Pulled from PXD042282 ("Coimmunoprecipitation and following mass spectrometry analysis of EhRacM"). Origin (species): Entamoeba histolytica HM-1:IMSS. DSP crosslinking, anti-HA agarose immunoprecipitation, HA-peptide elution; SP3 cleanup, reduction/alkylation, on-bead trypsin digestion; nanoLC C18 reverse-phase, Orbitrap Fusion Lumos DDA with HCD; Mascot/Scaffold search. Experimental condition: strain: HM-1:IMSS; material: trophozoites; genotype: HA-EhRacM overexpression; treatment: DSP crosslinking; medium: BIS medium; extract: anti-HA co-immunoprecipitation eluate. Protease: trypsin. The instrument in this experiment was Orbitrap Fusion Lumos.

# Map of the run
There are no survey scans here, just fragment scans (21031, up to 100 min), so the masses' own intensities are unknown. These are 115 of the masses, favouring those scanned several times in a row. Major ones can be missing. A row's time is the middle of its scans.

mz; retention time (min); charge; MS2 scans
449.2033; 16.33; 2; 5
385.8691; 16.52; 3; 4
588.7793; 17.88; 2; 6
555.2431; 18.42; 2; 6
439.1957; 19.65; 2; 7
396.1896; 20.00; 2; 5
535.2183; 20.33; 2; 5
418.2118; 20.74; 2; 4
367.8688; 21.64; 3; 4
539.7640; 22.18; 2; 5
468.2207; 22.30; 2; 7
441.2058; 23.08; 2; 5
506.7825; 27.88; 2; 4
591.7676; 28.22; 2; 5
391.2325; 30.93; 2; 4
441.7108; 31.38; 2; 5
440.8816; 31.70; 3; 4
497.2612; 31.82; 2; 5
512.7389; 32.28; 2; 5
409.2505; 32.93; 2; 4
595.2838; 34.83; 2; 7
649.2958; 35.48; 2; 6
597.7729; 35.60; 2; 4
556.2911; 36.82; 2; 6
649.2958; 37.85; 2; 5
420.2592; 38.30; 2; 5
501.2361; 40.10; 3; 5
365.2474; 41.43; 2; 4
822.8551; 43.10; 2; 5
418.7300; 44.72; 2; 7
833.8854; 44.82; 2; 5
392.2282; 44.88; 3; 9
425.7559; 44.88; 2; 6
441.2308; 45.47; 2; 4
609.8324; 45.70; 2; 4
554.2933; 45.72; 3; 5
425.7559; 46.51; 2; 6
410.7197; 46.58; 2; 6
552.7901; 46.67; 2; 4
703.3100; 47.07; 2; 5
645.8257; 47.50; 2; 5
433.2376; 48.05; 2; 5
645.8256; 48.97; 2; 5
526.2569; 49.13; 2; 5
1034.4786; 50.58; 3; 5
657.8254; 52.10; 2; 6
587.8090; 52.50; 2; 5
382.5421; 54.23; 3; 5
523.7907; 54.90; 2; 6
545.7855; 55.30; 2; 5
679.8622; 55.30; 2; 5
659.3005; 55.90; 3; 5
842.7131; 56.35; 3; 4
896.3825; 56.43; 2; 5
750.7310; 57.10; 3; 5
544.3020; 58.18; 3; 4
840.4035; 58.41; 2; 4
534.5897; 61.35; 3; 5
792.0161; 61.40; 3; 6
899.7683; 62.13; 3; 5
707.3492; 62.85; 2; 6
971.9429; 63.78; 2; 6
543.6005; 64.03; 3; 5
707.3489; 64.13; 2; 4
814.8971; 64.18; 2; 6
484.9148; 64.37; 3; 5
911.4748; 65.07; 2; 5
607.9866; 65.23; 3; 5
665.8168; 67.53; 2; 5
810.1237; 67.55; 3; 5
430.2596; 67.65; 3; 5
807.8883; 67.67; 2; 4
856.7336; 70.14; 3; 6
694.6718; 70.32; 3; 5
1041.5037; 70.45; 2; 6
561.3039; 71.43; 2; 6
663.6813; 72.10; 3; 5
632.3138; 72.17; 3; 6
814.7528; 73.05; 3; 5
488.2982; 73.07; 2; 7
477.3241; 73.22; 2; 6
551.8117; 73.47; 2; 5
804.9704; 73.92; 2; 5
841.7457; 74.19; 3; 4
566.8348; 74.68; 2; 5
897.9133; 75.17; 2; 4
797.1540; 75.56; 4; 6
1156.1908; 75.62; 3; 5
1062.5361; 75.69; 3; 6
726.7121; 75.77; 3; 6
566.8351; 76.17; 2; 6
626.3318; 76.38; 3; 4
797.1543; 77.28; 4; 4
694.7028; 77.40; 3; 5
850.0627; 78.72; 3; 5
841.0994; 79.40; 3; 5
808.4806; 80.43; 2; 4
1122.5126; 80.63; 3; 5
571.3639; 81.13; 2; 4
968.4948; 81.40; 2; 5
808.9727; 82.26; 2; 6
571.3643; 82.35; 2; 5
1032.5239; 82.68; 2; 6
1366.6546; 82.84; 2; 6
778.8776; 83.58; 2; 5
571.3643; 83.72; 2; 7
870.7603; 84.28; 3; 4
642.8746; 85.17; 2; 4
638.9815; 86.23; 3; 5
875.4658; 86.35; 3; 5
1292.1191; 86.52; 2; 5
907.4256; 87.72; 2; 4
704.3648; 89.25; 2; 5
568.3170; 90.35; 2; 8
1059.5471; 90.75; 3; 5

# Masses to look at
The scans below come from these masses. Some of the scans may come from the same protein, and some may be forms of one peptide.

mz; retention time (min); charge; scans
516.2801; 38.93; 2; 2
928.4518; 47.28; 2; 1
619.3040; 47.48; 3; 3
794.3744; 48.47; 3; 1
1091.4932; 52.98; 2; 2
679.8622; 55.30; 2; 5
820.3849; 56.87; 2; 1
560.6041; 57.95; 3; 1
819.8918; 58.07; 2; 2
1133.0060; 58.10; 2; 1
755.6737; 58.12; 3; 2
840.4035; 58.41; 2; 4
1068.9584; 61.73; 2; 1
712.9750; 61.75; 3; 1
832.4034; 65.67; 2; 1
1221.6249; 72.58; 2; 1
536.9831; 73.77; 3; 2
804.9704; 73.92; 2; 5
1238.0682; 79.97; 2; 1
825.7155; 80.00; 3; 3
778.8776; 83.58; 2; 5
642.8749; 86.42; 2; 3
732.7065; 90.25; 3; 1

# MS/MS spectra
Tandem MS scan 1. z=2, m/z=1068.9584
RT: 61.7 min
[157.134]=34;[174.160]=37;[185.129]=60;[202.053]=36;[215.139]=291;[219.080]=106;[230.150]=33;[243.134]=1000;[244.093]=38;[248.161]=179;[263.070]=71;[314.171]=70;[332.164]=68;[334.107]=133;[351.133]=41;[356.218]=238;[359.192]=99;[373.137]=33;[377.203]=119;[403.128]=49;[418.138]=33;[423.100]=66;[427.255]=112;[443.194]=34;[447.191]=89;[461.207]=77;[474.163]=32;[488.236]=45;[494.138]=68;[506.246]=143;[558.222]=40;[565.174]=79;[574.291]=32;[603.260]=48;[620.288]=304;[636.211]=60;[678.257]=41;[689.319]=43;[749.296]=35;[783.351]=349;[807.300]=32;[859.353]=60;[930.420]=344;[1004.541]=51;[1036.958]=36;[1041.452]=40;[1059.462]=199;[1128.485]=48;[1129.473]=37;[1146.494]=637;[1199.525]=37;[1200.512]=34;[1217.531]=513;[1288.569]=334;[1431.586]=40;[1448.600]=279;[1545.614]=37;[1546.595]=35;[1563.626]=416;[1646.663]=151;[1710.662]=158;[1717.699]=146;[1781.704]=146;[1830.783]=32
Peak identities: 248.16 (y(2) +TK); 377.20 (y(3) +E); 506.25 (y(4) +E); 620.29 (y(5) +N); 783.35 (y(6) +Y); 930.42 (y(7) +F); 1059.46 (y(8) +E); 1146.49 (y(9) +S); 1217.53 (y(10) +A); 1288.57 (y(11) +A); 1448.60 (y(12) +C(+57.02)); 1563.63 (y(13) +D); 1710.66 (y(14) +M(+15.99)); 1781.70 (y(15) +A); 243.13 (b(2) +IE); 356.22 (b(3) +I); 427.26 (b(4) +A); 574.29 (b(5) +M(+15.99)); 689.32 (b(6) +D); 230.15 (y(2)-18); 359.19 (y(3)-18); 488.24 (y(4)-18); 603.26 (y(5)-17); 1041.45 (y(8)-18); 1128.49 (y(9)-18); 1129.47 (y(9)-17); 1199.53 (y(10)-18); 1200.51 (y(10)-17); 1431.59 (y(12)-17); 1545.61 (y(13)-18); 1546.60 (y(13)-17); 1646.66 (y(14)-64); 1717.70 (y(15)-64); 1830.78 (y(16)-64); 215.14 (a(2)); 1036.96 (prec-64^2); 157.13 (int IA-28); 185.13 (int IA); 219.08 (int AM(+15.99)); 244.09 (int NE); 263.07 (int M(+15.99)D); 314.17 (int EIA); 332.16 (int IAM(+15.99)); 334.11 (int AM(+15.99)D); 373.14 (int NEE); 418.14 (int DC(+57.02)AA); 423.10 (int M(+15.99)DC(+57.02)); 447.19 (int IAM(+15.99)D); 461.21 (int EIAM(+15.99)); 494.14 (int AM(+15.99)DC(+57.02))
Candidate sequences:
1. IEIAM(+15.99)DC(+57.02)AASEFYNEETK (99%)
From: Enolase 1 (ENO, P51555)

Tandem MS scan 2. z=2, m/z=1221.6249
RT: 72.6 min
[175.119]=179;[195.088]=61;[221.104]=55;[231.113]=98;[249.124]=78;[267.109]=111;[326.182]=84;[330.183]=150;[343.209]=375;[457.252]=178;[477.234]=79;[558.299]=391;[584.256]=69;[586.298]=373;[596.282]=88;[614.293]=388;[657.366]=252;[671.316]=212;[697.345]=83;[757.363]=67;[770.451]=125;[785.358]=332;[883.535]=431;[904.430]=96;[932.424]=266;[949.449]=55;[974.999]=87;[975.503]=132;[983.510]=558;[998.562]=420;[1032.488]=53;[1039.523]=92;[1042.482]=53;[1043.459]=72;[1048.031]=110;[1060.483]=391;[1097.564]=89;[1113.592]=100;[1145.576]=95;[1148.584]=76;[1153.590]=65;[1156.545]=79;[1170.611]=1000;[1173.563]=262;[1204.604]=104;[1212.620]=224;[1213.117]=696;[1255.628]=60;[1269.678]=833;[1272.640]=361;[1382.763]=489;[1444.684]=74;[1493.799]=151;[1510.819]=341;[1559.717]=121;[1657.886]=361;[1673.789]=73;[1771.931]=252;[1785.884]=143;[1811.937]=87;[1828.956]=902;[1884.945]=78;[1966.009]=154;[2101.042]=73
Peak identities: 175.12 (y(1) +R); 343.21 (y(3) +PA); 457.25 (y(4) +N); 558.30 (y(5) +T); 657.37 (y(6) +V); 770.45 (y(7) +L); 883.54 (y(8) +L); 998.56 (y(9) +D); 1113.59 (y(10) +D); 1170.61 (y(11) +G); 1269.68 (y(12) +V); 1382.76 (y(13) +I); 1510.82 (y(14) +Q); 1657.89 (y(15) +F); 1771.93 (y(16) +N); 1828.96 (y(17) +G); 1966.01 (y(18) +H); 983.51 (y(18)^2); 1048.03 (y(19)^2 +E); 1097.56 (y(20)^2 +V); 249.12 (b(2) +FT); 477.23 (b(4) +VE); 614.29 (b(5) +H); 671.32 (b(6) +G); 785.36 (b(7) +N); 932.42 (b(8) +F); 1060.48 (b(9) +Q); 1173.56 (b(10) +I); 1272.64 (b(11) +V); 1444.68 (b(13) +GD); 1559.72 (b(14) +D); 1785.88 (b(16) +LL); 1884.95 (b(17) +V); 326.18 (y(3)-17); 1153.59 (y(11)-17); 1493.80 (y(14)-17); 1811.94 (y(17)-17); 975.00 (y(18)-17^2); 1039.52 (y(19)-17^2); 231.11 (b(2)-18); 330.18 (b(3)-18); 596.28 (b(5)-18); 1042.48 (b(9)-18); 1043.46 (b(9)-17); 1156.55 (b(10)-17); 586.30 (a(5)); 757.36 (a(7)); 904.43 (a(8)); 1032.49 (a(9)); 1145.58 (a(10)); 1212.62 (prec-18^2); 1213.12 (prec-17^2); 195.09 (int HG); 267.11 (int EH); 975.50 (y(18)-17^2 isotope)
Candidate sequences:
1. FTVEHGNFQIVGDDLLVTNPAR (99%)
From: Enolase 1 (ENO, P51555)

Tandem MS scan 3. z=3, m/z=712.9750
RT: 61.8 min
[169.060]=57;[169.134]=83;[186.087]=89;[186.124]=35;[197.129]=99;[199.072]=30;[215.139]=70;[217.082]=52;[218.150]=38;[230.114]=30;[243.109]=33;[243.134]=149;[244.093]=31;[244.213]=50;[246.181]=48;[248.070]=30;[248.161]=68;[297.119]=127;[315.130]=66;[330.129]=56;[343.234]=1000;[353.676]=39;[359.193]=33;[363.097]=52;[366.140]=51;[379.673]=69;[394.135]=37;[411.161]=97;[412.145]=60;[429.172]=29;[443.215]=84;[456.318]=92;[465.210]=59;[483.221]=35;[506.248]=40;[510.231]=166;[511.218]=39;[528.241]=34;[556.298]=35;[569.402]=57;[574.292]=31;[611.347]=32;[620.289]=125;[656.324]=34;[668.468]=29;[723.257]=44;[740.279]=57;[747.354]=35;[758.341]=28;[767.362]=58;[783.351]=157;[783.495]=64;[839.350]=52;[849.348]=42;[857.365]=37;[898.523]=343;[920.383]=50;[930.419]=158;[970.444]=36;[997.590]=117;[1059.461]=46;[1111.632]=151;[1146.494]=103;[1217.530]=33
The same neutral mass as scan 1, at another charge and at about the same time. Shared peaks include that scan's y(2), y(4), y(5), y(6), y(7), y(8), y(9) and y(10).
Peak identities: 248.16 (y(2) +TK); 506.25 (y(4) +EE); 620.29 (y(5) +N); 783.35 (y(6) +Y); 930.42 (y(7) +F); 1059.46 (y(8) +E); 1146.49 (y(9) +S); 1217.53 (y(10) +A); 243.13 (b(2) +IE); 574.29 (b(5) +IAM(+15.99)); 849.35 (b(7) +DC(+57.02)); 920.38 (b(8) +A); 359.19 (y(3)-18); 215.14 (a(2)); 230.11 (int AAS)
Candidate sequences:
1. IEIAM(+15.99)DC(+57.02)AASEFYNEETK (99%)
From: Enolase 1 (ENO, P51555)
Apparently also in the isolation window: EGQNVDDVLIPVK [z=2] - 246.18 (y(2)); 315.13 (b(3)); 343.23 (y(3)); 429.17 (b(4)); 456.32 (y(4)); 528.24 (b(5)); 569.40 (y(5)); 668.47 (y(6)); 783.50 (y(7)); 857.37 (b(8)); 898.52 (y(8)); 970.44 (b(9)); 997.59 (y(9)); 1111.63 (y(10))

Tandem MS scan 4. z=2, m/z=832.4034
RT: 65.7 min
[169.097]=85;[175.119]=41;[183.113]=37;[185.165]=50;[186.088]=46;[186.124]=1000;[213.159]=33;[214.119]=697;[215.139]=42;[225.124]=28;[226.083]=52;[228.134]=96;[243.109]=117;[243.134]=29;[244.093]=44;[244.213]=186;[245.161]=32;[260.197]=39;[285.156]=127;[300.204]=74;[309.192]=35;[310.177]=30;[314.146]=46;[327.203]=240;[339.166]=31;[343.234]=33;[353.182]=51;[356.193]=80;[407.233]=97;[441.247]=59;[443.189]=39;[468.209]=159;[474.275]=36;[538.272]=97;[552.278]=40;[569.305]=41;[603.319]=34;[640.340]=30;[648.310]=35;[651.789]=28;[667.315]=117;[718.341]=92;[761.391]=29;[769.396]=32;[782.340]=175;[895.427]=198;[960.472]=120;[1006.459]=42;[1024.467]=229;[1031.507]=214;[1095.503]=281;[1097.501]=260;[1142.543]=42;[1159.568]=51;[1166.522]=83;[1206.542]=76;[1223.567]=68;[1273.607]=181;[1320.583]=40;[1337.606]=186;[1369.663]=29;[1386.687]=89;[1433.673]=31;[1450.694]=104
Peak identities: 260.20 (y(2) +IK); 407.23 (y(3) +M(+15.99)); 538.27 (y(4) +M); 667.32 (y(5) +E); 782.34 (y(6) +D); 895.43 (y(7) +L); 1024.47 (y(8) +E); 1095.50 (y(9) +A); 1223.57 (y(10) +Q); 1337.61 (y(11) +N); 1450.69 (y(12) +L); 214.12 (b(2) +NV); 327.20 (b(3) +L); 441.25 (b(4) +N); 569.31 (b(5) +Q); 640.34 (b(6) +A); 343.23 (y(3)-64); 474.28 (y(4)-64); 603.32 (y(5)-64); 718.34 (y(6)-64); 960.47 (y(8)-64); 1006.46 (y(8)-18); 1031.51 (y(9)-64); 1159.57 (y(10)-64); 1206.54 (y(10)-17); 1273.61 (y(11)-64); 1320.58 (y(11)-17); 1386.69 (y(12)-64); 1433.67 (y(12)-17); 309.19 (b(3)-18); 310.18 (b(3)-17); 552.28 (b(5)-17); 186.12 (a(2)); 185.17 (int VL-28); 213.16 (int VL); 215.14 (int EL-28); 225.12 (int EL-18); 228.13 (int LN); 243.11 (int NQ); 243.13 (int EL); 314.15 (int NQA); 356.19 (int LNQ); 443.19 (int NQAE)
Candidate sequences:
1. NVLNQAELDEMM(+15.99)IK (95%)
From: Enolase 1 (ENO, P51555)

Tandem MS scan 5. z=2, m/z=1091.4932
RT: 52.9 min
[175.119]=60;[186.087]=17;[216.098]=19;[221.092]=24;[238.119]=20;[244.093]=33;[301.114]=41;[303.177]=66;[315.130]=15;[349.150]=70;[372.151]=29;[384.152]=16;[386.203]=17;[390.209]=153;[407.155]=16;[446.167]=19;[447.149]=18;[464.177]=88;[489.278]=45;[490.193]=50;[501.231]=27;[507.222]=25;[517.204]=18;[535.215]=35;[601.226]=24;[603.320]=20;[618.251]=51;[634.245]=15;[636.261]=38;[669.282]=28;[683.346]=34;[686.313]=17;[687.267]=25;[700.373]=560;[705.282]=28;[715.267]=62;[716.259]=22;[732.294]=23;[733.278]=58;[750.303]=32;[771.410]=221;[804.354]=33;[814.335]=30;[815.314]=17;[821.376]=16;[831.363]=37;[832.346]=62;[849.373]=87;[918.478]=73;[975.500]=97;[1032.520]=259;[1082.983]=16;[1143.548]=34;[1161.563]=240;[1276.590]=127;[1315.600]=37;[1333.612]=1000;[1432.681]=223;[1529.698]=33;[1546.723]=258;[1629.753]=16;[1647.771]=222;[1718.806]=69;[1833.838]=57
Peak identities: 175.12 (y(1) +R); 303.18 (y(3) +GA); 390.21 (y(4) +S); 489.28 (y(5) +V); 603.32 (y(6) +N); 700.37 (y(7) +P); 771.41 (y(8) +A); 918.48 (y(9) +F); 975.50 (y(10) +G); 1032.52 (y(11) +G); 1161.56 (y(12) +E); 1276.59 (y(13) +D); 1333.61 (y(14) +G); 1432.68 (y(15) +V); 1546.72 (y(16) +N); 1647.77 (y(17) +T); 1718.81 (y(18) +A); 1833.84 (y(19) +D); 221.09 (b(2) +YG); 349.15 (b(3) +Q); 464.18 (b(4) +D); 535.22 (b(5) +A); 636.26 (b(6) +T); 750.30 (b(7) +N); 849.37 (b(8) +V); 683.35 (y(7)-17); 1143.55 (y(12)-18); 1315.60 (y(14)-18); 1529.70 (y(16)-17); 1629.75 (y(17)-18); 446.17 (b(4)-18); 447.15 (b(4)-17); 517.20 (b(5)-18); 618.25 (b(6)-18); 732.29 (b(7)-18); 733.28 (b(7)-17); 831.36 (b(8)-18); 832.35 (b(8)-17); 507.22 (a(5)); 821.38 (a(8)); 1082.98 (prec-17^2); 186.09 (int GQ); 216.10 (int TN); 244.09 (int QD); 301.11 (int GQD); 315.13 (int QDA); 372.15 (int GQDA); 386.20 (int ATNV)
Candidate sequences:
1. YGQDATNVGDEGGFAPNVSGAR (99%)
From: Enolase 1 (ENO, P51555)

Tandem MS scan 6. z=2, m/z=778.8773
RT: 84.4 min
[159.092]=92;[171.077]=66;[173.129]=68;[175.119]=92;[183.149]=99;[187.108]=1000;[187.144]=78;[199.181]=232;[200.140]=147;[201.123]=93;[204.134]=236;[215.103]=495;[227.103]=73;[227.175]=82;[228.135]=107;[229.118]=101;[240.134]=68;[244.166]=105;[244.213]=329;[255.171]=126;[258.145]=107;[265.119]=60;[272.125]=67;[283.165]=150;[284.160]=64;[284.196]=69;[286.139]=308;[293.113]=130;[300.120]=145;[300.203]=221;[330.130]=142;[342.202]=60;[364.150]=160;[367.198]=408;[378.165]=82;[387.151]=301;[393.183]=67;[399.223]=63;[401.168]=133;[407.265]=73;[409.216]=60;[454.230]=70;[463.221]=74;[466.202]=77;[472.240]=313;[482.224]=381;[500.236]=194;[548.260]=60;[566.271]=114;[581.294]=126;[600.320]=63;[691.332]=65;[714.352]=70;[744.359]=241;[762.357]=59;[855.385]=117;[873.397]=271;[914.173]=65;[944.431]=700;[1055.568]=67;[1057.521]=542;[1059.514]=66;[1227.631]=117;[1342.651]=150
Peak identities: 204.13 (y(2) +GK); 367.20 (y(3) +Y); 482.22 (y(4) +D); 581.29 (y(5) +V); 744.36 (y(6) +Y); 873.40 (y(7) +E); 944.43 (y(8) +A); 1057.52 (y(9) +I); 1227.63 (y(11) +GL); 1342.65 (y(12) +D); 215.10 (b(2) +DV); 330.13 (b(3) +D); 387.15 (b(4) +G); 500.24 (b(5) +L); 855.39 (y(7)-18); 187.11 (a(2)); 472.24 (a(5)); 199.18 (int LI-28); 227.18 (int LI); 265.12 (int EY-28); 272.13 (int VDG); 284.20 (int GLI); 286.14 (int DGL); 293.11 (int EY); 364.15 (int AEY); 378.17 (int YVD); 399.22 (int DGLI); 463.22 (int AEYV)
Candidate sequences:
1. DVDGLIAEYVDYGK (99%)
From: Enolase 1 (ENO, P51555)

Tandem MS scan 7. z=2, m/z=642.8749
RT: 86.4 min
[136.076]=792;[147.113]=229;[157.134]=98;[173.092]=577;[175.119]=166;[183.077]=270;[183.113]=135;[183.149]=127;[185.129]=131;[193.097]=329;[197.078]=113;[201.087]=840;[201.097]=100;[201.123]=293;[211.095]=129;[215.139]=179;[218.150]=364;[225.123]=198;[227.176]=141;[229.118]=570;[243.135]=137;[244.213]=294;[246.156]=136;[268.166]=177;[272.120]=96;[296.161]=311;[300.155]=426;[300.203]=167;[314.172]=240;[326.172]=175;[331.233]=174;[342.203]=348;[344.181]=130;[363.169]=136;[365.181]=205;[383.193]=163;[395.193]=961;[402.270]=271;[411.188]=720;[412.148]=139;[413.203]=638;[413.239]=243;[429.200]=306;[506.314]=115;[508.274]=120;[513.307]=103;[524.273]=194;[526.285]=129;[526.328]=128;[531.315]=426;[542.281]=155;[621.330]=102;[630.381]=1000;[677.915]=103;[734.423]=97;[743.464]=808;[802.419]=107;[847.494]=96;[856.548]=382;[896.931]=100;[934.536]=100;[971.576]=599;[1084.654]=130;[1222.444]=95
Peak identities: 147.11 (y(1) +K); 218.15 (y(2) +A); 331.23 (y(3) +I); 402.27 (y(4) +A); 531.32 (y(5) +E); 630.38 (y(6) +V); 743.46 (y(7) +L); 856.55 (y(8) +L); 971.58 (y(9) +D); 1084.65 (y(10) +L); 201.09 (b(2) +EA); 314.17 (b(3) +L); 429.20 (b(4) +D); 542.28 (b(5) +L); 201.12 (y(2)-17); 513.31 (y(5)-18); 183.08 (b(2)-18); 296.16 (b(3)-18); 411.19 (b(4)-18); 524.27 (b(5)-18); 173.09 (a(2)); 157.13 (int AL-28); 185.13 (int AL); 227.18 (int LL); 229.12 (int LD); 300.16 (int ALD); 342.20 (int LDL); 413.24 (int ALDL)
Candidate sequences:
1. EALDLLVEAIAK (99%)
From: Enolase 1 (ENO, P51555)

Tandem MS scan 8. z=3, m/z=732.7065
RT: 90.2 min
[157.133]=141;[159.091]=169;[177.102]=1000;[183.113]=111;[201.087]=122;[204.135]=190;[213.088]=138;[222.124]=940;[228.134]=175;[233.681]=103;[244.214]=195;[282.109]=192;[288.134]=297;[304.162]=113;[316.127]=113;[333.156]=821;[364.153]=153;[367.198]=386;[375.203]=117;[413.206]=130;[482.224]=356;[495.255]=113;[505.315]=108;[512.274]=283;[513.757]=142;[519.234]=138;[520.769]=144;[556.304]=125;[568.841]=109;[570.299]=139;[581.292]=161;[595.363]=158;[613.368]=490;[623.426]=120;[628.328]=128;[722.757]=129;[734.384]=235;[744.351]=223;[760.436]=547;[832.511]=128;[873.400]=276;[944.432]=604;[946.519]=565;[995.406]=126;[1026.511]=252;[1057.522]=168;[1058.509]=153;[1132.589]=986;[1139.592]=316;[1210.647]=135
Relative to scan 6, the neutral mass is about 639.36 Da heavier. The peaks in common include scan 6's y(2), y(3), y(4), y(5), y(6), y(7), y(8) and y(9). Shifted by that mass: scan 6's b(4) to 1026.51 (b(10) here), b(5) to 1139.59 (b(11) here).
Peak identities: 204.14 (y(2) +GK); 367.20 (y(3) +Y); 482.22 (y(4) +D); 581.29 (y(5) +V); 744.35 (y(6) +Y); 873.40 (y(7) +E); 944.43 (y(8) +A); 1057.52 (y(9) +I); 213.09 (b(2) +DP); 413.21 (b(4) +SL); 512.27 (b(5) +V); 1026.51 (b(10)); 513.76 (b(10)^2); 1139.59 (b(11) +L); 570.30 (b(11)^2); 282.11 (b(3)-18); 364.15 (int AEY)
Candidate sequences:
1. DPSLVKDVDGLIAEYVDYGK (99%)
From: Enolase 1 (ENO, P51555)

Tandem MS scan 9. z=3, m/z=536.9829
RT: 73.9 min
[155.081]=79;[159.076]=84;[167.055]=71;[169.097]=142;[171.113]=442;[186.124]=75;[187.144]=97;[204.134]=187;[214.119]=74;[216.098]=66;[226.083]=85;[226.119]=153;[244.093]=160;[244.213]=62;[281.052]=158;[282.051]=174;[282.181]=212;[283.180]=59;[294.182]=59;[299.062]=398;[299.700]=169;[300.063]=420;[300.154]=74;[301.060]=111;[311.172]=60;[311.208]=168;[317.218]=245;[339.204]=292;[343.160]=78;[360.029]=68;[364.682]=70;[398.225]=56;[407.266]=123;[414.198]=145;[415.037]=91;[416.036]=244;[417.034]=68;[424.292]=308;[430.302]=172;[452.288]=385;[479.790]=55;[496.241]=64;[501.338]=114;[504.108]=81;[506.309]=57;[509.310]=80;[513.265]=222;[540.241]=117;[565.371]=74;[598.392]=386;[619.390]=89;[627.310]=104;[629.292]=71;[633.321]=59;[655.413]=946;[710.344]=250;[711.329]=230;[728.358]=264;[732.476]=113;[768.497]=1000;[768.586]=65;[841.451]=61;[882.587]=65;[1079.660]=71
Peak identities: 204.13 (y(2) +GK); 317.22 (y(3) +L); 430.30 (y(4) +L); 501.34 (y(5) +A); 598.39 (y(6) +P); 299.70 (y(6)^2); 655.41 (y(7) +G); 768.50 (y(8) +I); 171.11 (b(2) +AV); 300.15 (b(3) +E); 414.20 (b(4) +N); 513.27 (b(5) +V); 627.31 (b(6) +N); 728.36 (b(7) +T); 186.12 (y(2)-18); 496.24 (b(5)-17); 710.34 (b(7)-18); 711.33 (b(7)-17); 155.08 (int GP); 169.10 (int PA); 214.12 (int NV); 216.10 (int NT); 226.08 (int EN-18); 226.12 (int GPA); 244.09 (int EN); 282.18 (int PAL); 339.20 (int IGPA); 343.16 (int VEN); 452.29 (int PALLG)
Candidate sequences:
1. AVENVNTIIGPALLGK (99%)
From: Enolase 1 (ENO, P51555)

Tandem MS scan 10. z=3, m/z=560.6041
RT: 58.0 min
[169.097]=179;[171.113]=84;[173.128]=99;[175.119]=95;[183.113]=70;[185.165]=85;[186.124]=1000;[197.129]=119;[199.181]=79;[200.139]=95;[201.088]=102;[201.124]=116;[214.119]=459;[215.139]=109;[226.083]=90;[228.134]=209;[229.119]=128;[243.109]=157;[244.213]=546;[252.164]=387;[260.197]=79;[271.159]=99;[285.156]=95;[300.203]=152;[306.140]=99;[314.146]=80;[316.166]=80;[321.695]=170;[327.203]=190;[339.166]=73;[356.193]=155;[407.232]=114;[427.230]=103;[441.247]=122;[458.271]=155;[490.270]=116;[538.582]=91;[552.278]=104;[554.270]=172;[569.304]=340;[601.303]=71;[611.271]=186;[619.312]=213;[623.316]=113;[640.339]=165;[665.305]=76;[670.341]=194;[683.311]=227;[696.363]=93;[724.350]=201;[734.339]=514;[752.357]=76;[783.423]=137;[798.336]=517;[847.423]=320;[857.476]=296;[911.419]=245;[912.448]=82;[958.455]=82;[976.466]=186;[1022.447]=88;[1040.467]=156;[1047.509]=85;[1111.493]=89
Relative to scan 4, this peptide measures about 16.00 Da heavier. Recurring here: scan 4's b(2), b(3), b(4), b(5), b(6), y(2) and y(3). Shifted by that mass: that scan's y(4) to 554.27, y(5) to 683.31, y(6) to 798.34, y(7) to 911.42, y(8) to 1040.47.
Peak identities: 260.20 (y(2) +IK); 407.23 (y(3) +M(+15.99)); 554.27 (y(4) +M(+15.99)); 683.31 (y(5) +E); 798.34 (y(6) +D); 911.42 (y(7) +L); 1040.47 (y(8) +E); 1111.49 (y(9) +A); 214.12 (b(2) +NV); 327.20 (b(3) +L); 441.25 (b(4) +N); 569.30 (b(5) +Q); 640.34 (b(6) +A); 490.27 (y(4)-64); 619.31 (y(5)-64); 665.31 (y(5)-18); 734.34 (y(6)-64); 847.42 (y(7)-64); 976.47 (y(8)-64); 1022.45 (y(8)-18); 1047.51 (y(9)-64); 611.27 (y(10)-18^2); 552.28 (b(5)-17); 623.32 (b(6)-17); 752.36 (b(7)-17); 186.12 (a(2)); 200.14 (int LN-28); 201.09 (int AE); 201.12 (int LD-28); 228.13 (int LN); 229.12 (int LD); 243.11 (int NQ); 314.15 (int NQA); 356.19 (int LNQ); 427.23 (int LNQA)
Candidate sequences:
1. NVLNQAELDEM(+15.99)M(+15.99)IK (99%)
From: Enolase 1 (ENO, P51555)

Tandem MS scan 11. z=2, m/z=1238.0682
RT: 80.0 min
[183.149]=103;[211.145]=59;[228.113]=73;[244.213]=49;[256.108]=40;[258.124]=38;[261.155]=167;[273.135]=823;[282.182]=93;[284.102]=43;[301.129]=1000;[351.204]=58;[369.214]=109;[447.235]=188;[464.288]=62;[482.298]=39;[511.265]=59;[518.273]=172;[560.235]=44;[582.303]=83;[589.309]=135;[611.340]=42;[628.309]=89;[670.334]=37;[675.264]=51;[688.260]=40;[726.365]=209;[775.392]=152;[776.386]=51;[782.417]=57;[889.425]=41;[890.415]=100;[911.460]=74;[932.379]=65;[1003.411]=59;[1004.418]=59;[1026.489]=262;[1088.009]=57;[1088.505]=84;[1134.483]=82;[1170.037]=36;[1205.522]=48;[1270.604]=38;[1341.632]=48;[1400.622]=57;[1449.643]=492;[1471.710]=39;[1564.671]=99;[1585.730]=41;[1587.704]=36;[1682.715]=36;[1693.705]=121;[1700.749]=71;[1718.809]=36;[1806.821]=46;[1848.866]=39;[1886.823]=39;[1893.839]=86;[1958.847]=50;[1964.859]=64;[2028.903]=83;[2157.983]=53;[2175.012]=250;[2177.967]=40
Peak identities: 261.16 (y(2) +NK); 447.24 (y(3) +W); 518.27 (y(4) +A); 589.31 (y(5) +A); 775.39 (y(6) +W); 890.42 (y(7) +D); 1134.48 (y(9) +ED); 1205.52 (y(10) +A); 1449.64 (y(12) +PF); 1564.67 (y(13) +D); 1693.71 (y(14) +E); 1806.82 (y(15) +I); 1893.84 (y(16) +S); 1964.86 (y(17) +A); 2175.01 (y(19) +PI); 1088.01 (y(19)^2); 301.13 (b(2) +HY); 511.27 (b(4) +PI); 582.30 (b(5) +A); 782.42 (b(7) +SI); 911.46 (b(8) +E); 1026.49 (b(9) +D); 1270.60 (b(11) +PF); 1341.63 (b(12) +A); 1585.73 (b(14) +ED); 1700.75 (b(15) +D); 1886.82 (b(16) +W); 2028.90 (b(18) +AA); 2157.98 (y(19)-17); 1682.72 (b(15)-18); 273.14 (a(2)); 183.15 (int PI-28); 211.15 (int PI); 258.12 (int WA); 282.18 (int PIA); 369.21 (int PIAS); 482.30 (int PIASI); 560.24 (int PFAED); 611.34 (int PIASIE); 675.26 (int PFAEDD); 1088.51 (y(19)^2 isotope)
Candidate sequences:
1. HYPIASIEDPFAEDDWAAWNK (99%)
From: Enolase 1 (ENO, P51555)

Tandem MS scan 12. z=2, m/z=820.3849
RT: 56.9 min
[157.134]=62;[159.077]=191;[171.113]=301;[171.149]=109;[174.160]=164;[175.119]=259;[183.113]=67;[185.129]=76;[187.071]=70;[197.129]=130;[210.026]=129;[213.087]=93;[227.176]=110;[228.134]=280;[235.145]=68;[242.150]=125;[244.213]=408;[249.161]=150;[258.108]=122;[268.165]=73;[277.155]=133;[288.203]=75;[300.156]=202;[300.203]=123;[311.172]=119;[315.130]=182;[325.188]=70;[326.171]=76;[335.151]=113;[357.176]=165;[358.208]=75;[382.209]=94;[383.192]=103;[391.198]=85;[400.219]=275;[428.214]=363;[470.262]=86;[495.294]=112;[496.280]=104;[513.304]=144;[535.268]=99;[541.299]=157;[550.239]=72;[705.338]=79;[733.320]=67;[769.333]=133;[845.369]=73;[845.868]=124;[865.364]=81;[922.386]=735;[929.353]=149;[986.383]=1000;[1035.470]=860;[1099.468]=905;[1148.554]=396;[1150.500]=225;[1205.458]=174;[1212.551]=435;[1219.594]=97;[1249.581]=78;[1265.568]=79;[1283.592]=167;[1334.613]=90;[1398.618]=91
Peak identities: 175.12 (y(1) +R); 335.15 (y(2) +C(+57.02)); 535.27 (y(4) +SI); 769.33 (y(6) +SM(+15.99)); 986.38 (y(8) +GC(+57.02)); 1099.47 (y(9) +L); 550.24 (y(9)^2); 1212.55 (y(10) +I); 1283.59 (y(11) +A); 1398.62 (y(12) +N(+0.98)); 171.11 (b(2) +LG); 242.15 (b(3) +A); 357.18 (b(4) +N(+0.98)); 428.21 (b(5) +A); 541.30 (b(6) +I); 705.34 (y(6)-64); 865.36 (y(7)-64); 922.39 (y(8)-64); 1035.47 (y(9)-64); 1148.55 (y(10)-64); 1219.59 (y(11)-64); 1334.61 (y(12)-64); 400.22 (a(5)); 513.30 (a(6)); 258.11 (int AN(+0.98)A); 300.16 (int N(+0.98)AI); 315.13 (int GAN(+0.98)A)
Candidate sequences:
1. LGAN(+0.98)AILGC(+57.02)SM(+15.99)SIC(+57.02)R (99%)
From: Enolase 1 (ENO, P51555)

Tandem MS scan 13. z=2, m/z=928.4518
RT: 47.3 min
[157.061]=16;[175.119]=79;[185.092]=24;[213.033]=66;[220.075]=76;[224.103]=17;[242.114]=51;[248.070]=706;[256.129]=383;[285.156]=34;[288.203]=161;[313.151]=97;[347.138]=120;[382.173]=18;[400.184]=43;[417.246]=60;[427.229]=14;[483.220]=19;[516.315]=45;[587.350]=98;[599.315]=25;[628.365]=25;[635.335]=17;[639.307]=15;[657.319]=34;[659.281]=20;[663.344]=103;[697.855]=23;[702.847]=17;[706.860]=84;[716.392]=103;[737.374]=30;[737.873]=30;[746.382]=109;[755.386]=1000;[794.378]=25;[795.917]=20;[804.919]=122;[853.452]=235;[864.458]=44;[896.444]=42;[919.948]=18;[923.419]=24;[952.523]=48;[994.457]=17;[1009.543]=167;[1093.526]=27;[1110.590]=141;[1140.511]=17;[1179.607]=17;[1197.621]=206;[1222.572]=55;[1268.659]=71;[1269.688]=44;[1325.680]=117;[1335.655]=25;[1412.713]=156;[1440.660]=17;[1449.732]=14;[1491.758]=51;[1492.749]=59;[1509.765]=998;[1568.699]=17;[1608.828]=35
Peak identities: 175.12 (y(1) +R); 288.20 (y(2) +L); 417.25 (y(3) +E); 516.32 (y(4) +V); 587.35 (y(5) +A); 716.39 (y(6) +E); 853.45 (y(7) +H); 952.52 (y(8) +V); 1009.54 (y(9) +G); 1110.59 (y(10) +T); 1197.62 (y(11) +S); 599.32 (y(11)^2); 1268.66 (y(12) +A); 1325.68 (y(13) +G); 663.34 (y(13)^2); 1412.71 (y(14) +S); 706.86 (y(14)^2); 1509.77 (y(15) +P); 755.39 (y(15)^2); 1608.83 (y(16) +V); 804.92 (y(16)^2); 248.07 (b(2) +SC(+57.02)); 347.14 (b(3) +V); 659.28 (b(7)); 1140.51 (b(12)); 1568.70 (b(16)); 1179.61 (y(11)-18); 697.86 (y(14)-18^2); 1491.76 (y(15)-18); 1492.75 (y(15)-17); 746.38 (y(15)-18^2); 795.92 (y(16)-18^2); 220.08 (a(2)); 185.09 (int PS); 224.10 (int PSG-18); 242.11 (int PSG); 313.15 (int PSGA); 400.18 (int PSGAS)
Candidate sequences:
1. SC(+57.02)VPSGASTGVHEAVELR (99%)
From: Enolase 1 (ENO, P51555)

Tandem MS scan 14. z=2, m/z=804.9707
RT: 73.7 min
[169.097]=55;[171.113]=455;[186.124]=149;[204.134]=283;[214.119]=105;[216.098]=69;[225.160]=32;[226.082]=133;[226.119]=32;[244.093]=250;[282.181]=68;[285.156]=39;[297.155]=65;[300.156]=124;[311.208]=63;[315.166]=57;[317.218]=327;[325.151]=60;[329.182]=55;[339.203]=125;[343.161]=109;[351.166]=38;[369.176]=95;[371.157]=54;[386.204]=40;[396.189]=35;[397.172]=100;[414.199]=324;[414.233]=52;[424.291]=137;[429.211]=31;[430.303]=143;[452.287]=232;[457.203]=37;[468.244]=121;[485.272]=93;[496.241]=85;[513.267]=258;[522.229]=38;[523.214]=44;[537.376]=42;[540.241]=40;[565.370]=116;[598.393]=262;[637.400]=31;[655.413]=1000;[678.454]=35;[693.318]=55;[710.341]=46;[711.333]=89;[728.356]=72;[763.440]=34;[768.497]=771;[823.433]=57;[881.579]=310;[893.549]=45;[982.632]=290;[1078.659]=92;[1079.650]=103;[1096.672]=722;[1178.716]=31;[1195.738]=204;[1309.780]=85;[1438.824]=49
Same neutral mass as scan 9, at another charge and at about the same time. Shared peaks include that scan's b(5), b(7), y(2), y(3), y(4), y(6), y(7) and y(8).
Peak identities: 204.13 (y(2) +GK); 317.22 (y(3) +L); 430.30 (y(4) +L); 598.39 (y(6) +PA); 655.41 (y(7) +G); 768.50 (y(8) +I); 881.58 (y(9) +I); 982.63 (y(10) +T); 1096.67 (y(11) +N); 1195.74 (y(12) +V); 1309.78 (y(13) +N); 1438.82 (y(14) +E); 171.11 (b(2) +AV); 300.16 (b(3) +E); 414.20 (b(4) +N); 513.27 (b(5) +V); 728.36 (b(7) +NT); 186.12 (y(2)-18); 1078.66 (y(11)-18); 1079.65 (y(11)-17); 1178.72 (y(12)-17); 396.19 (b(4)-18); 397.17 (b(4)-17); 496.24 (b(5)-17); 710.34 (b(7)-18); 711.33 (b(7)-17); 823.43 (b(8)-18); 386.20 (a(4)); 485.27 (a(5)); 169.10 (int PA); 214.12 (int NV); 216.10 (int NT); 226.08 (int EN-18); 226.12 (int GPA); 244.09 (int EN); 282.18 (int PAL); 297.16 (int VNT-18); 315.17 (int VNT); 325.15 (int VEN-18); 329.18 (int NTI); 339.20 (int IGPA); 343.16 (int VEN); 429.21 (int NVNT); 452.29 (int PALLG); 457.20 (int ENVN)
Candidate sequences:
1. AVENVNTIIGPALLGK (99%)
From: Enolase 1 (ENO, P51555)

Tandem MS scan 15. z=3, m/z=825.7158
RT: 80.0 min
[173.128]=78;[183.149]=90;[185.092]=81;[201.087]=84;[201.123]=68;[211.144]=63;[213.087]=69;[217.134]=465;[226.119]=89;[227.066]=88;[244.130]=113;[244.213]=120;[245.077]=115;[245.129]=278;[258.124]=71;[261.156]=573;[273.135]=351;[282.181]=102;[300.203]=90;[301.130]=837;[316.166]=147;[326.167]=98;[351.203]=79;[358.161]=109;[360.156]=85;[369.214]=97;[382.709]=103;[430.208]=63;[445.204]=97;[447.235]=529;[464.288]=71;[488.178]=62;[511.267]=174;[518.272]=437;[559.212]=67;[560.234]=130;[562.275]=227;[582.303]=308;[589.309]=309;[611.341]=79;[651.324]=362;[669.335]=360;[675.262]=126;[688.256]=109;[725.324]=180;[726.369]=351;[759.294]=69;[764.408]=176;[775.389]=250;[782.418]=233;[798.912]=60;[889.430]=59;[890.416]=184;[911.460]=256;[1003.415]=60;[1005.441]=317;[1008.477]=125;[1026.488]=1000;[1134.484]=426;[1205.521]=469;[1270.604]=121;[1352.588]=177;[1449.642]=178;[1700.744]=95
The same neutral mass as scan 11, in a different charge state and at about the same time. The peaks in common include that scan's y(3), y(4), y(5), y(6), y(7), y(9), y(10) and y(12).
Peak identities: 261.16 (y(2) +NK); 447.24 (y(3) +W); 518.27 (y(4) +A); 589.31 (y(5) +A); 775.39 (y(6) +W); 890.42 (y(7) +D); 1005.44 (y(8) +D); 1134.48 (y(9) +E); 1205.52 (y(10) +A); 1352.59 (y(11) +F); 1449.64 (y(12) +P); 725.32 (y(12)^2); 301.13 (b(2) +HY); 511.27 (b(4) +PI); 582.30 (b(5) +A); 669.34 (b(6) +S); 782.42 (b(7) +I); 911.46 (b(8) +E); 1026.49 (b(9) +D); 562.28 (b(10)^2 +P); 1270.60 (b(11) +F); 1700.74 (b(15)); 244.13 (y(2)-17); 430.21 (y(3)-17); 651.32 (b(6)-18); 326.17 (b(6)-18^2); 764.41 (b(7)-18); 382.71 (b(7)-18^2); 1008.48 (b(9)-18); 273.14 (a(2)); 173.13 (int SI-28); 183.15 (int PI-28); 185.09 (int DP-28); 201.09 (int AE); 201.12 (int SI); 211.14 (int PI); 213.09 (int DP); 217.13 (int PF-28); 227.07 (int ED-18); 245.08 (int ED); 245.13 (int PF); 258.12 (int WA); 282.18 (int PIA); 316.17 (int PFA); 358.16 (int IED); 360.16 (int DPF); 369.21 (int PIAS); 488.18 (int DDWA); 560.23 (int PFAED); 611.34 (int PIASIE); 675.26 (int PFAEDD)
Candidate sequences:
1. HYPIASIEDPFAEDDWAAWNK (99%)
From: Enolase 1 (ENO, P51555)

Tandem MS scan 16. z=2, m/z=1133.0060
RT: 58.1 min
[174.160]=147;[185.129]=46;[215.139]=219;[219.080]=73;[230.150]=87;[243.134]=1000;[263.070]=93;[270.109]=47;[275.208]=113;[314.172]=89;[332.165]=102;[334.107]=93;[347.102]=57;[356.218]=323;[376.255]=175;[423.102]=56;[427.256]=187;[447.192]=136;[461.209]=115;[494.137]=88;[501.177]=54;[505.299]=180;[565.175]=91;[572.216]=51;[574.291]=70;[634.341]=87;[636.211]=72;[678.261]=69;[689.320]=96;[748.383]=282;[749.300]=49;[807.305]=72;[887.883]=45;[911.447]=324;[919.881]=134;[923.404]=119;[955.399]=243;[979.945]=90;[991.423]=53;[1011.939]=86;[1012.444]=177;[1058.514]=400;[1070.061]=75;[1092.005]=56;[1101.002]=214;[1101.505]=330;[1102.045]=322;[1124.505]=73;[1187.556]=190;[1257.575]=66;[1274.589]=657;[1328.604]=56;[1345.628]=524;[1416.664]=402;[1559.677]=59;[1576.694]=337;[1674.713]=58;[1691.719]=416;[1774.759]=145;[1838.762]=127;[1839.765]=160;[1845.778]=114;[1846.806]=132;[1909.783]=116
Against scan 3, this peptide measures about 128.09 Da heavier. The peaks in common include that scan's b(2) and b(5). Moved by the same mass: scan 3's y(2) to 376.26 (y(3) here), y(4) to 634.34 (y(5) here), y(5) to 748.38 (y(6) here), y(6) to 911.45 (y(7) here), y(7) to 1058.51 (y(8) here).
Peak identities: 275.21 (y(2) +KK); 376.26 (y(3) +T); 505.30 (y(4) +E); 634.34 (y(5) +E); 748.38 (y(6) +N); 911.45 (y(7) +Y); 1058.51 (y(8) +F); 1187.56 (y(9) +E); 1274.59 (y(10) +S); 1345.63 (y(11) +A); 1416.66 (y(12) +A); 1576.69 (y(13) +C(+57.02)); 1691.72 (y(14) +D); 1838.76 (y(15) +M(+15.99)); 919.88 (y(15)^2); 1909.78 (y(16) +A); 955.40 (y(16)^2); 1011.94 (y(17)^2 +I); 243.13 (b(2) +IE); 356.22 (b(3) +I); 427.26 (b(4) +A); 574.29 (b(5) +M(+15.99)); 689.32 (b(6) +D); 991.42 (b(9) +C(+57.02)AA); 1328.60 (y(11)-17); 1559.68 (y(13)-17); 1774.76 (y(15)-64); 887.88 (y(15)-64^2); 923.40 (y(16)-64^2); 979.95 (y(17)-64^2); 215.14 (a(2)); 1101.00 (prec-64^2); 185.13 (int IA); 219.08 (int AM(+15.99)); 230.15 (int TK); 263.07 (int M(+15.99)D); 314.17 (int EIA); 332.17 (int IAM(+15.99)); 334.11 (int AM(+15.99)D); 347.10 (int DC(+57.02)A); 423.10 (int M(+15.99)DC(+57.02)); 447.19 (int IAM(+15.99)D); 461.21 (int EIAM(+15.99)); 494.14 (int AM(+15.99)DC(+57.02)); 1012.44 (y(17)^2 isotope); 1101.51 (prec-64^2 isotope); 1839.77 (y(15) isotope)
Candidate sequences:
1. IEIAM(+15.99)DC(+57.02)AASEFYNEETKK (99%)
From: Enolase 1 (ENO, P51555)

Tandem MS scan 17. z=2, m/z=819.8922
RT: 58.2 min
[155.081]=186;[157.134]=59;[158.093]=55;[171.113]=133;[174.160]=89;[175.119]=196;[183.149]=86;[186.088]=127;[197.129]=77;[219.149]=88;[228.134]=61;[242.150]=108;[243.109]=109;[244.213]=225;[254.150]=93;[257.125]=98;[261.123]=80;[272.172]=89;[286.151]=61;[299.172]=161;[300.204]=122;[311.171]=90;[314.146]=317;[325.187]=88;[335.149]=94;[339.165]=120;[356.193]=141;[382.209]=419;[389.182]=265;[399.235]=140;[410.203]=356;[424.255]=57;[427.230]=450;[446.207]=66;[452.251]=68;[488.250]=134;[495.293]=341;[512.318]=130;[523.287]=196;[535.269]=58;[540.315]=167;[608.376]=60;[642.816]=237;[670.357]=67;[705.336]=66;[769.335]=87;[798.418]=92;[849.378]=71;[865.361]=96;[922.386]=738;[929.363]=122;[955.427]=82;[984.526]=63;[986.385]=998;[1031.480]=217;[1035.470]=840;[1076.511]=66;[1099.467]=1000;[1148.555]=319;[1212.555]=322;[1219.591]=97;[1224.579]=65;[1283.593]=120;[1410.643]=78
Compared with scan 12, the neutral mass is about 0.99 Da lighter. Recurring here: scan 12's y(1), y(2), y(4), y(6), y(8), y(9), y(10) and y(11). Shifted by that mass: that scan's b(4) to 356.19, b(5) to 427.23, b(6) to 540.32.
Peak identities: 175.12 (y(1) +R); 335.15 (y(2) +C(+57.02)); 535.27 (y(4) +SI); 769.34 (y(6) +SM(+15.99)); 929.36 (y(7) +C(+57.02)); 986.39 (y(8) +G); 1099.47 (y(9) +L); 1212.56 (y(10) +I); 1283.59 (y(11) +A); 171.11 (b(2) +LG); 242.15 (b(3) +A); 356.19 (b(4) +N); 427.23 (b(5) +A); 540.32 (b(6) +I); 158.09 (y(1)-17); 705.34 (y(6)-64); 865.36 (y(7)-64); 922.39 (y(8)-64); 1035.47 (y(9)-64); 1148.56 (y(10)-64); 1219.59 (y(11)-64); 339.17 (b(4)-17); 410.20 (b(5)-17); 523.29 (b(6)-17); 399.24 (a(5)); 512.32 (a(6)); 243.11 (int GAN); 257.13 (int ANA); 299.17 (int NAI); 314.15 (int GANA)
Candidate sequences:
1. LGANAILGC(+57.02)SM(+15.99)SIC(+57.02)R (99%)
From: Enolase 1 (ENO, P51555)

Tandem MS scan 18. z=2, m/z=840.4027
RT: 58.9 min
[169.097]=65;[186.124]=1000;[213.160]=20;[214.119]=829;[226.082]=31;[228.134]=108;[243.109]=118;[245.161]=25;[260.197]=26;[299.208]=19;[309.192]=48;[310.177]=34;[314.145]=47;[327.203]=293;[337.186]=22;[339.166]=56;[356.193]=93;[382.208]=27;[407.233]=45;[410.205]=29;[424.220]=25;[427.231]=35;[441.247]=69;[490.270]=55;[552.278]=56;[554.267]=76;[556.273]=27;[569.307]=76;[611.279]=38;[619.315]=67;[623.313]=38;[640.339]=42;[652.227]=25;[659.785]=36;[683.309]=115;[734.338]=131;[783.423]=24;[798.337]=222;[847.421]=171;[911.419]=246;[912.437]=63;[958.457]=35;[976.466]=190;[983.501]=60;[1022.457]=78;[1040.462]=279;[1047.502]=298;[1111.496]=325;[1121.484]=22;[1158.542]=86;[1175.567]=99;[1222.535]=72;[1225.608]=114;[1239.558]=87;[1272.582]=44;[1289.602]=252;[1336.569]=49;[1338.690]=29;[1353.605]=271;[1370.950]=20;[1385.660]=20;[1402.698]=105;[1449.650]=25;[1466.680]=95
Same neutral mass as scan 10, at another charge. The peaks in common include scan 10's y(2), y(3), y(4), y(5), y(6), y(7), y(8) and y(9).
Peak identities: 260.20 (y(2) +IK); 407.23 (y(3) +M(+15.99)); 554.27 (y(4) +M(+15.99)); 683.31 (y(5) +E); 798.34 (y(6) +D); 911.42 (y(7) +L); 1040.46 (y(8) +E); 1111.50 (y(9) +A); 1239.56 (y(10) +Q); 1353.61 (y(11) +N); 1466.68 (y(12) +L); 214.12 (b(2) +NV); 327.20 (b(3) +L); 441.25 (b(4) +N); 569.31 (b(5) +Q); 640.34 (b(6) +A); 490.27 (y(4)-64); 619.32 (y(5)-64); 734.34 (y(6)-64); 847.42 (y(7)-64); 976.47 (y(8)-64); 1022.46 (y(8)-18); 1047.50 (y(9)-64); 1175.57 (y(10)-64); 1222.54 (y(10)-17); 611.28 (y(10)-18^2); 1289.60 (y(11)-64); 1336.57 (y(11)-17); 1449.65 (y(12)-17); 309.19 (b(3)-18); 310.18 (b(3)-17); 424.22 (b(4)-17); 552.28 (b(5)-17); 623.31 (b(6)-17); 186.12 (a(2)); 299.21 (a(3)); 213.16 (int VL); 228.13 (int LN); 243.11 (int NQ); 314.15 (int NQA); 356.19 (int LNQ); 427.23 (int LNQA)
Candidate sequences:
1. NVLNQAELDEM(+15.99)M(+15.99)IK (99%)
From: Enolase 1 (ENO, P51555)

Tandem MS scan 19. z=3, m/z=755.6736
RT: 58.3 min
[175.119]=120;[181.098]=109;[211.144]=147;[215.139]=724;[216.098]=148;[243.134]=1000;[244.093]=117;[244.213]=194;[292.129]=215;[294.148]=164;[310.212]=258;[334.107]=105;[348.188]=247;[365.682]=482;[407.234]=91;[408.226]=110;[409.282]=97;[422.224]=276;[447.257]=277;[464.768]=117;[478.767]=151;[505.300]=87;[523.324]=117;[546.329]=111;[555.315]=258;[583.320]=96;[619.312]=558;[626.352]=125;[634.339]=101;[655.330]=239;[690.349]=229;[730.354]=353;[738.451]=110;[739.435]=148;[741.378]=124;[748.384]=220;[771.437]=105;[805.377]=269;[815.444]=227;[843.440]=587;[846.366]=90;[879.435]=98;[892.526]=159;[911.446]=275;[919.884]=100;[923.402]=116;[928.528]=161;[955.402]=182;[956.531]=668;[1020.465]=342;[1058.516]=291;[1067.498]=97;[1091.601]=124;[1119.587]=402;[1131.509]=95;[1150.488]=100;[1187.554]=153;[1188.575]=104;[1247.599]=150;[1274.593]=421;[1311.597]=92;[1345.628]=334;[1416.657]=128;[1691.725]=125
The same neutral mass as scan 16, in a different charge state and at about the same time. Recurring here: scan 16's y(8), y(9), y(10), y(11), y(12), y(14), y(15)^2 and y(16)^2.
Peak identities: 505.30 (y(4)); 634.34 (y(5) +E); 748.38 (y(6) +N); 911.45 (y(7) +Y); 1058.52 (y(8) +F); 1187.55 (y(9) +E); 1274.59 (y(10) +S); 1345.63 (y(11) +A); 1416.66 (y(12) +A); 1691.73 (y(14) +DC(+57.02)); 846.37 (y(14)^2); 919.88 (y(15)^2 +M(+15.99)); 955.40 (y(16)^2 +A); 243.13 (b(2) +IE); 923.40 (y(16)-64^2); 215.14 (a(2)); 334.11 (int AM(+15.99)D)
Candidate sequences:
1. IEIAM(+15.99)DC(+57.02)AASEFYNEETKK (99%)
From: Enolase 1 (ENO, P51555)

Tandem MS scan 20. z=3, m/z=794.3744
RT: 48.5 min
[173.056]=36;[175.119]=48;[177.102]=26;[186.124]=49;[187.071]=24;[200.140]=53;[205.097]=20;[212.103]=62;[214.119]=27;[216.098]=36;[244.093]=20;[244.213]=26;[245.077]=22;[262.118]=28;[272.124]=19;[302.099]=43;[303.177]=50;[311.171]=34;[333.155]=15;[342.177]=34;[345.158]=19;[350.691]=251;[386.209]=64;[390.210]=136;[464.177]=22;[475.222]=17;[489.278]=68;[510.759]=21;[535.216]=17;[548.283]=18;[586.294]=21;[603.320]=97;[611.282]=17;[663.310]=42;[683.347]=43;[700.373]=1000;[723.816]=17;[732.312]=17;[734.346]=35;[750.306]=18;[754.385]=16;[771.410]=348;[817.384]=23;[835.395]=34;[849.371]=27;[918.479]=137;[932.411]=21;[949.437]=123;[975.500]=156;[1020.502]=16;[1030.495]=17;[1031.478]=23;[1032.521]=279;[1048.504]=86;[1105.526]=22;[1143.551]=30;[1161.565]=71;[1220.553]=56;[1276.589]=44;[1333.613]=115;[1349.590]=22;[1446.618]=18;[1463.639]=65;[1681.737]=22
Compared with scan 5, the neutral mass is about 199.13 Da heavier. Recurring here: that scan's y(7), y(8), y(9), y(10), y(11), y(12), y(13) and y(14). Shifted by that mass: that scan's b(3) to 548.28 (b(5) here), b(4) to 663.31 (b(6) here), b(5) to 734.35 (b(7) here), b(6) to 835.40 (b(8) here), b(7) to 949.44 (b(9) here).
Peak identities: 175.12 (y(1) +R); 303.18 (y(3) +GA); 390.21 (y(4) +S); 489.28 (y(5) +V); 603.32 (y(6) +N); 700.37 (y(7) +P); 350.69 (y(7)^2); 771.41 (y(8) +A); 386.21 (y(8)^2); 918.48 (y(9) +F); 975.50 (y(10) +G); 1032.52 (y(11) +G); 1161.57 (y(12) +E); 1276.59 (y(13) +D); 1333.61 (y(14) +G); 200.14 (b(2) +AK); 548.28 (b(5) +YGQ); 663.31 (b(6) +D); 734.35 (b(7) +A); 835.40 (b(8) +T); 949.44 (b(9) +N); 475.22 (b(9)^2); 1048.50 (b(10) +V); 1105.53 (b(11) +G); 1220.55 (b(12) +D); 1349.59 (b(13) +E); 1463.64 (b(15) +GG); 1681.74 (b(17) +FA); 586.29 (y(6)-17); 683.35 (y(7)-17); 342.18 (y(7)-17^2); 754.39 (y(8)-17); 1143.55 (y(12)-18); 817.38 (b(8)-18); 932.41 (b(9)-17); 1030.50 (b(10)-18); 1031.48 (b(10)-17); 1446.62 (b(15)-17); 723.82 (b(15)-17^2); 173.06 (int GD); 177.10 (int GF-28); 186.12 (int NV-28); 187.07 (int DA); 205.10 (int GF); 212.10 (int PN); 214.12 (int NV); 216.10 (int TN); 244.09 (int QD); 245.08 (int DE); 262.12 (int GGF); 272.12 (int VGD); 302.10 (int GDE); 311.17 (int PNV); 333.16 (int GGFA); 464.18 (int YGQD)
Candidate sequences:
1. AKYGQDATNVGDEGGFAPNVSGAR (99%)
From: Enolase 1 (ENO, P51555)

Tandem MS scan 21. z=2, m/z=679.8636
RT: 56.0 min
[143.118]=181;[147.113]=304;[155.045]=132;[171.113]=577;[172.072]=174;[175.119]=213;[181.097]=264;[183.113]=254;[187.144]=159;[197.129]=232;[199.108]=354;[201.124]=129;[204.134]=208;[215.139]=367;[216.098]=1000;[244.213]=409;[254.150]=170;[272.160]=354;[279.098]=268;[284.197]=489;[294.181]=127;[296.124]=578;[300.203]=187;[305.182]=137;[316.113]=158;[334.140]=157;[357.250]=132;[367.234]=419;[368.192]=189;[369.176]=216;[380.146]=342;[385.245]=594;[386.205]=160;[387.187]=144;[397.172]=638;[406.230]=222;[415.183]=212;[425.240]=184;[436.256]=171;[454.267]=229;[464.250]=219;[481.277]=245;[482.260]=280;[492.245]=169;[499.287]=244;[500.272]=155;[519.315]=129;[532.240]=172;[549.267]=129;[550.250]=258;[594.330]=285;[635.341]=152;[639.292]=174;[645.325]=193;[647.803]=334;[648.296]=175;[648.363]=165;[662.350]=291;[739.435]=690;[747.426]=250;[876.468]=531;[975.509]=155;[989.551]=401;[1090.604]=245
Peak identities: 147.11 (y(1) +K); 204.13 (y(2) +G); 305.18 (y(3) +T); 406.23 (y(4) +T); 519.32 (y(5) +I); 648.36 (y(6) +E); 747.43 (y(7) +V); 876.47 (y(8) +E); 989.55 (y(9) +I); 1090.60 (y(10) +T); 594.33 (y(11)^2 +P); 172.07 (b(2) +GN); 155.05 (b(2)-17)
Candidate sequences:
1. GNPTIEVEITTGK (99%)
From: Enolase 1 (ENO, P51555)

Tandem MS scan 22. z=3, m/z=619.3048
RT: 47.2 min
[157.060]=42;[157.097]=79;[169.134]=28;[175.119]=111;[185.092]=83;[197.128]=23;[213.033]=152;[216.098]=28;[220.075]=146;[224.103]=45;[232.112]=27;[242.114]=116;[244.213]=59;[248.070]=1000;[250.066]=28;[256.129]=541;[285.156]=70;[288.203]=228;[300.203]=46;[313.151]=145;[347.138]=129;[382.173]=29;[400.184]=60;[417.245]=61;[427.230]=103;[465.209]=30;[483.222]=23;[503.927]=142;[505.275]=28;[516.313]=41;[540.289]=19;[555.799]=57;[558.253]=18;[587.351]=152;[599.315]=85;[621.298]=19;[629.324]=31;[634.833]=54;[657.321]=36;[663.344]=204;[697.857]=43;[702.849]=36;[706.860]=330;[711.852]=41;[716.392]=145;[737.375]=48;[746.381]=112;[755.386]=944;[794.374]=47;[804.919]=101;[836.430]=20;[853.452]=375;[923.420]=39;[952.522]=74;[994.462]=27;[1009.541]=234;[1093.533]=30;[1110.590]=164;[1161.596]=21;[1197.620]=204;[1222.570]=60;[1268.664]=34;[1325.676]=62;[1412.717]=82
Same neutral mass as scan 13, in a different charge state and at about the same time. The peaks in common include that scan's y(11)^2, y(12), y(13), y(13)^2, y(14), y(14)^2, y(15)^2 and y(16)^2.
Peak identities: 175.12 (y(1) +R); 288.20 (y(2) +L); 417.25 (y(3) +E); 516.31 (y(4) +V); 587.35 (y(5) +A); 716.39 (y(6) +E); 853.45 (y(7) +H); 427.23 (y(7)^2); 952.52 (y(8) +V); 1009.54 (y(9) +G); 505.28 (y(9)^2); 1110.59 (y(10) +T); 555.80 (y(10)^2); 1197.62 (y(11) +S); 599.32 (y(11)^2); 1268.66 (y(12) +A); 634.83 (y(12)^2); 1325.68 (y(13) +G); 663.34 (y(13)^2); 1412.72 (y(14) +S); 706.86 (y(14)^2); 755.39 (y(15)^2 +P); 503.93 (y(15)^3); 804.92 (y(16)^2 +V); 248.07 (b(2) +SC(+57.02)); 347.14 (b(3) +V); 836.43 (y(7)-17); 697.86 (y(14)-18^2); 746.38 (y(15)-18^2); 220.08 (a(2)); 157.10 (int GV); 169.13 (int VP-28); 185.09 (int PS); 197.13 (int VP); 216.10 (int SGA); 224.10 (int PSG-18); 242.11 (int PSG); 313.15 (int PSGA); 400.18 (int PSGAS)
Candidate sequences:
1. SC(+57.02)VPSGASTGVHEAVELR (99%)
From: Enolase 1 (ENO, P51555)

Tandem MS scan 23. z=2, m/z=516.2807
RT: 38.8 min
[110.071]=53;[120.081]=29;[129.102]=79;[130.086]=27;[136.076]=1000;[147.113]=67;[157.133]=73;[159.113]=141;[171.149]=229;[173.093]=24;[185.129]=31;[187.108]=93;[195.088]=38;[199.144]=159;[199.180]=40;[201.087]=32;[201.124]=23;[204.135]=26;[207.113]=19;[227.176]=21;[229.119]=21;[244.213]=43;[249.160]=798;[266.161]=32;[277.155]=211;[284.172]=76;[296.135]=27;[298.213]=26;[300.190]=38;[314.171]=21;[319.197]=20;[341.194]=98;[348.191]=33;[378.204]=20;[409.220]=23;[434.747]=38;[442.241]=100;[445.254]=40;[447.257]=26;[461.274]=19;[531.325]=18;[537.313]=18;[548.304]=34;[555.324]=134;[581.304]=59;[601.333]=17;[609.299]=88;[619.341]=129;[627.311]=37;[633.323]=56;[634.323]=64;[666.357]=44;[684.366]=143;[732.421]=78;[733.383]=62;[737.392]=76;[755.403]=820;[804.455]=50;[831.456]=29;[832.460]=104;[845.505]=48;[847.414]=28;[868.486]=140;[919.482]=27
Peak identities: 147.11 (y(1) +K); 284.17 (y(2) +H); 341.19 (y(3) +G); 442.24 (y(4) +T); 555.32 (y(5) +L); 684.37 (y(6) +E); 755.40 (y(7) +A); 378.20 (y(7)^2); 868.49 (y(8) +L); 434.75 (y(8)^2); 277.16 (b(2) +YL); 348.19 (b(3) +A); 129.10 (y(1)-18); 130.09 (y(1)-17); 266.16 (y(2)-18); 537.31 (y(5)-18); 666.36 (y(6)-18); 737.39 (y(7)-18); 249.16 (a(2)); 157.13 (int LA-28); 173.09 (int AE-28); 185.13 (int LA); 195.09 (int GH); 201.09 (int AE); 296.14 (int TGH); 314.17 (int LAE); 409.22 (int LTGH); 110.07 (H immonium); 136.08 (Y immonium)
Candidate sequences:
1. YLAELTGHK (99%)
From: Enolase 1 (ENO, P51555)
Apparently also in the isolation window: SVIIATGATAK [z=2] - 187.11 (b(2)); 300.19 (b(3)); 319.20 (y(3)); 447.26 (y(5)); 548.30 (y(6)); 619.34 (y(7)); 732.42 (y(8)); 845.51 (y(9))

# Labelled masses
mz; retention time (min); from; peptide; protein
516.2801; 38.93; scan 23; YLAELTGHK; ENO
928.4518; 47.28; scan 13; SC(+57.02)VPSGASTGVHEAVELR; ENO
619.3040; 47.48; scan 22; SC(+57.02)VPSGASTGVHEAVELR; ENO
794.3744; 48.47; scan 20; AKYGQDATNVGDEGGFAPNVSGAR; ENO
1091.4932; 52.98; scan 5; YGQDATNVGDEGGFAPNVSGAR; ENO
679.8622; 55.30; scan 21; GNPTIEVEITTGK; ENO
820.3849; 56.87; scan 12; LGAN(+0.98)AILGC(+57.02)SM(+15.99)SIC(+57.02)R; ENO
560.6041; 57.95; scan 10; NVLNQAELDEM(+15.99)M(+15.99)IK; ENO
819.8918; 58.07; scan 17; LGANAILGC(+57.02)SM(+15.99)SIC(+57.02)R; ENO
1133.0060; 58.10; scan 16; IEIAM(+15.99)DC(+57.02)AASEFYNEETKK; ENO
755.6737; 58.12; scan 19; IEIAM(+15.99)DC(+57.02)AASEFYNEETKK; ENO
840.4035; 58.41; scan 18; NVLNQAELDEM(+15.99)M(+15.99)IK; ENO
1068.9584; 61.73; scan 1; IEIAM(+15.99)DC(+57.02)AASEFYNEETK; ENO
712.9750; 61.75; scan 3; IEIAM(+15.99)DC(+57.02)AASEFYNEETK; ENO
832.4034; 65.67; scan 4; NVLNQAELDEMM(+15.99)IK; ENO
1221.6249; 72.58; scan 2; FTVEHGNFQIVGDDLLVTNPAR; ENO
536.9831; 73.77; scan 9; AVENVNTIIGPALLGK; ENO
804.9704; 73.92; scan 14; AVENVNTIIGPALLGK; ENO
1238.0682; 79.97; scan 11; HYPIASIEDPFAEDDWAAWNK; ENO
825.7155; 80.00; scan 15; HYPIASIEDPFAEDDWAAWNK; ENO
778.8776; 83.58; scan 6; DVDGLIAEYVDYGK; ENO
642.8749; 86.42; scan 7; EALDLLVEAIAK; ENO
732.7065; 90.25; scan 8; DPSLVKDVDGLIAEYVDYGK; ENO

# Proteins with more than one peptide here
- Scans 1, 2, 3, 4, 5, 6, 7, 8, 9, 10, 11, 12, 13, 14, 15, 16, 17, 18, 19, 20, 21, 22 and 23: 15 peptides of Enolase 1 (ENO, P51555). These scans cover residues 16-28, 33-50, 65-94, 104-118, 131-139, 196-231, 238-256 and 269-331 of its 436 residues.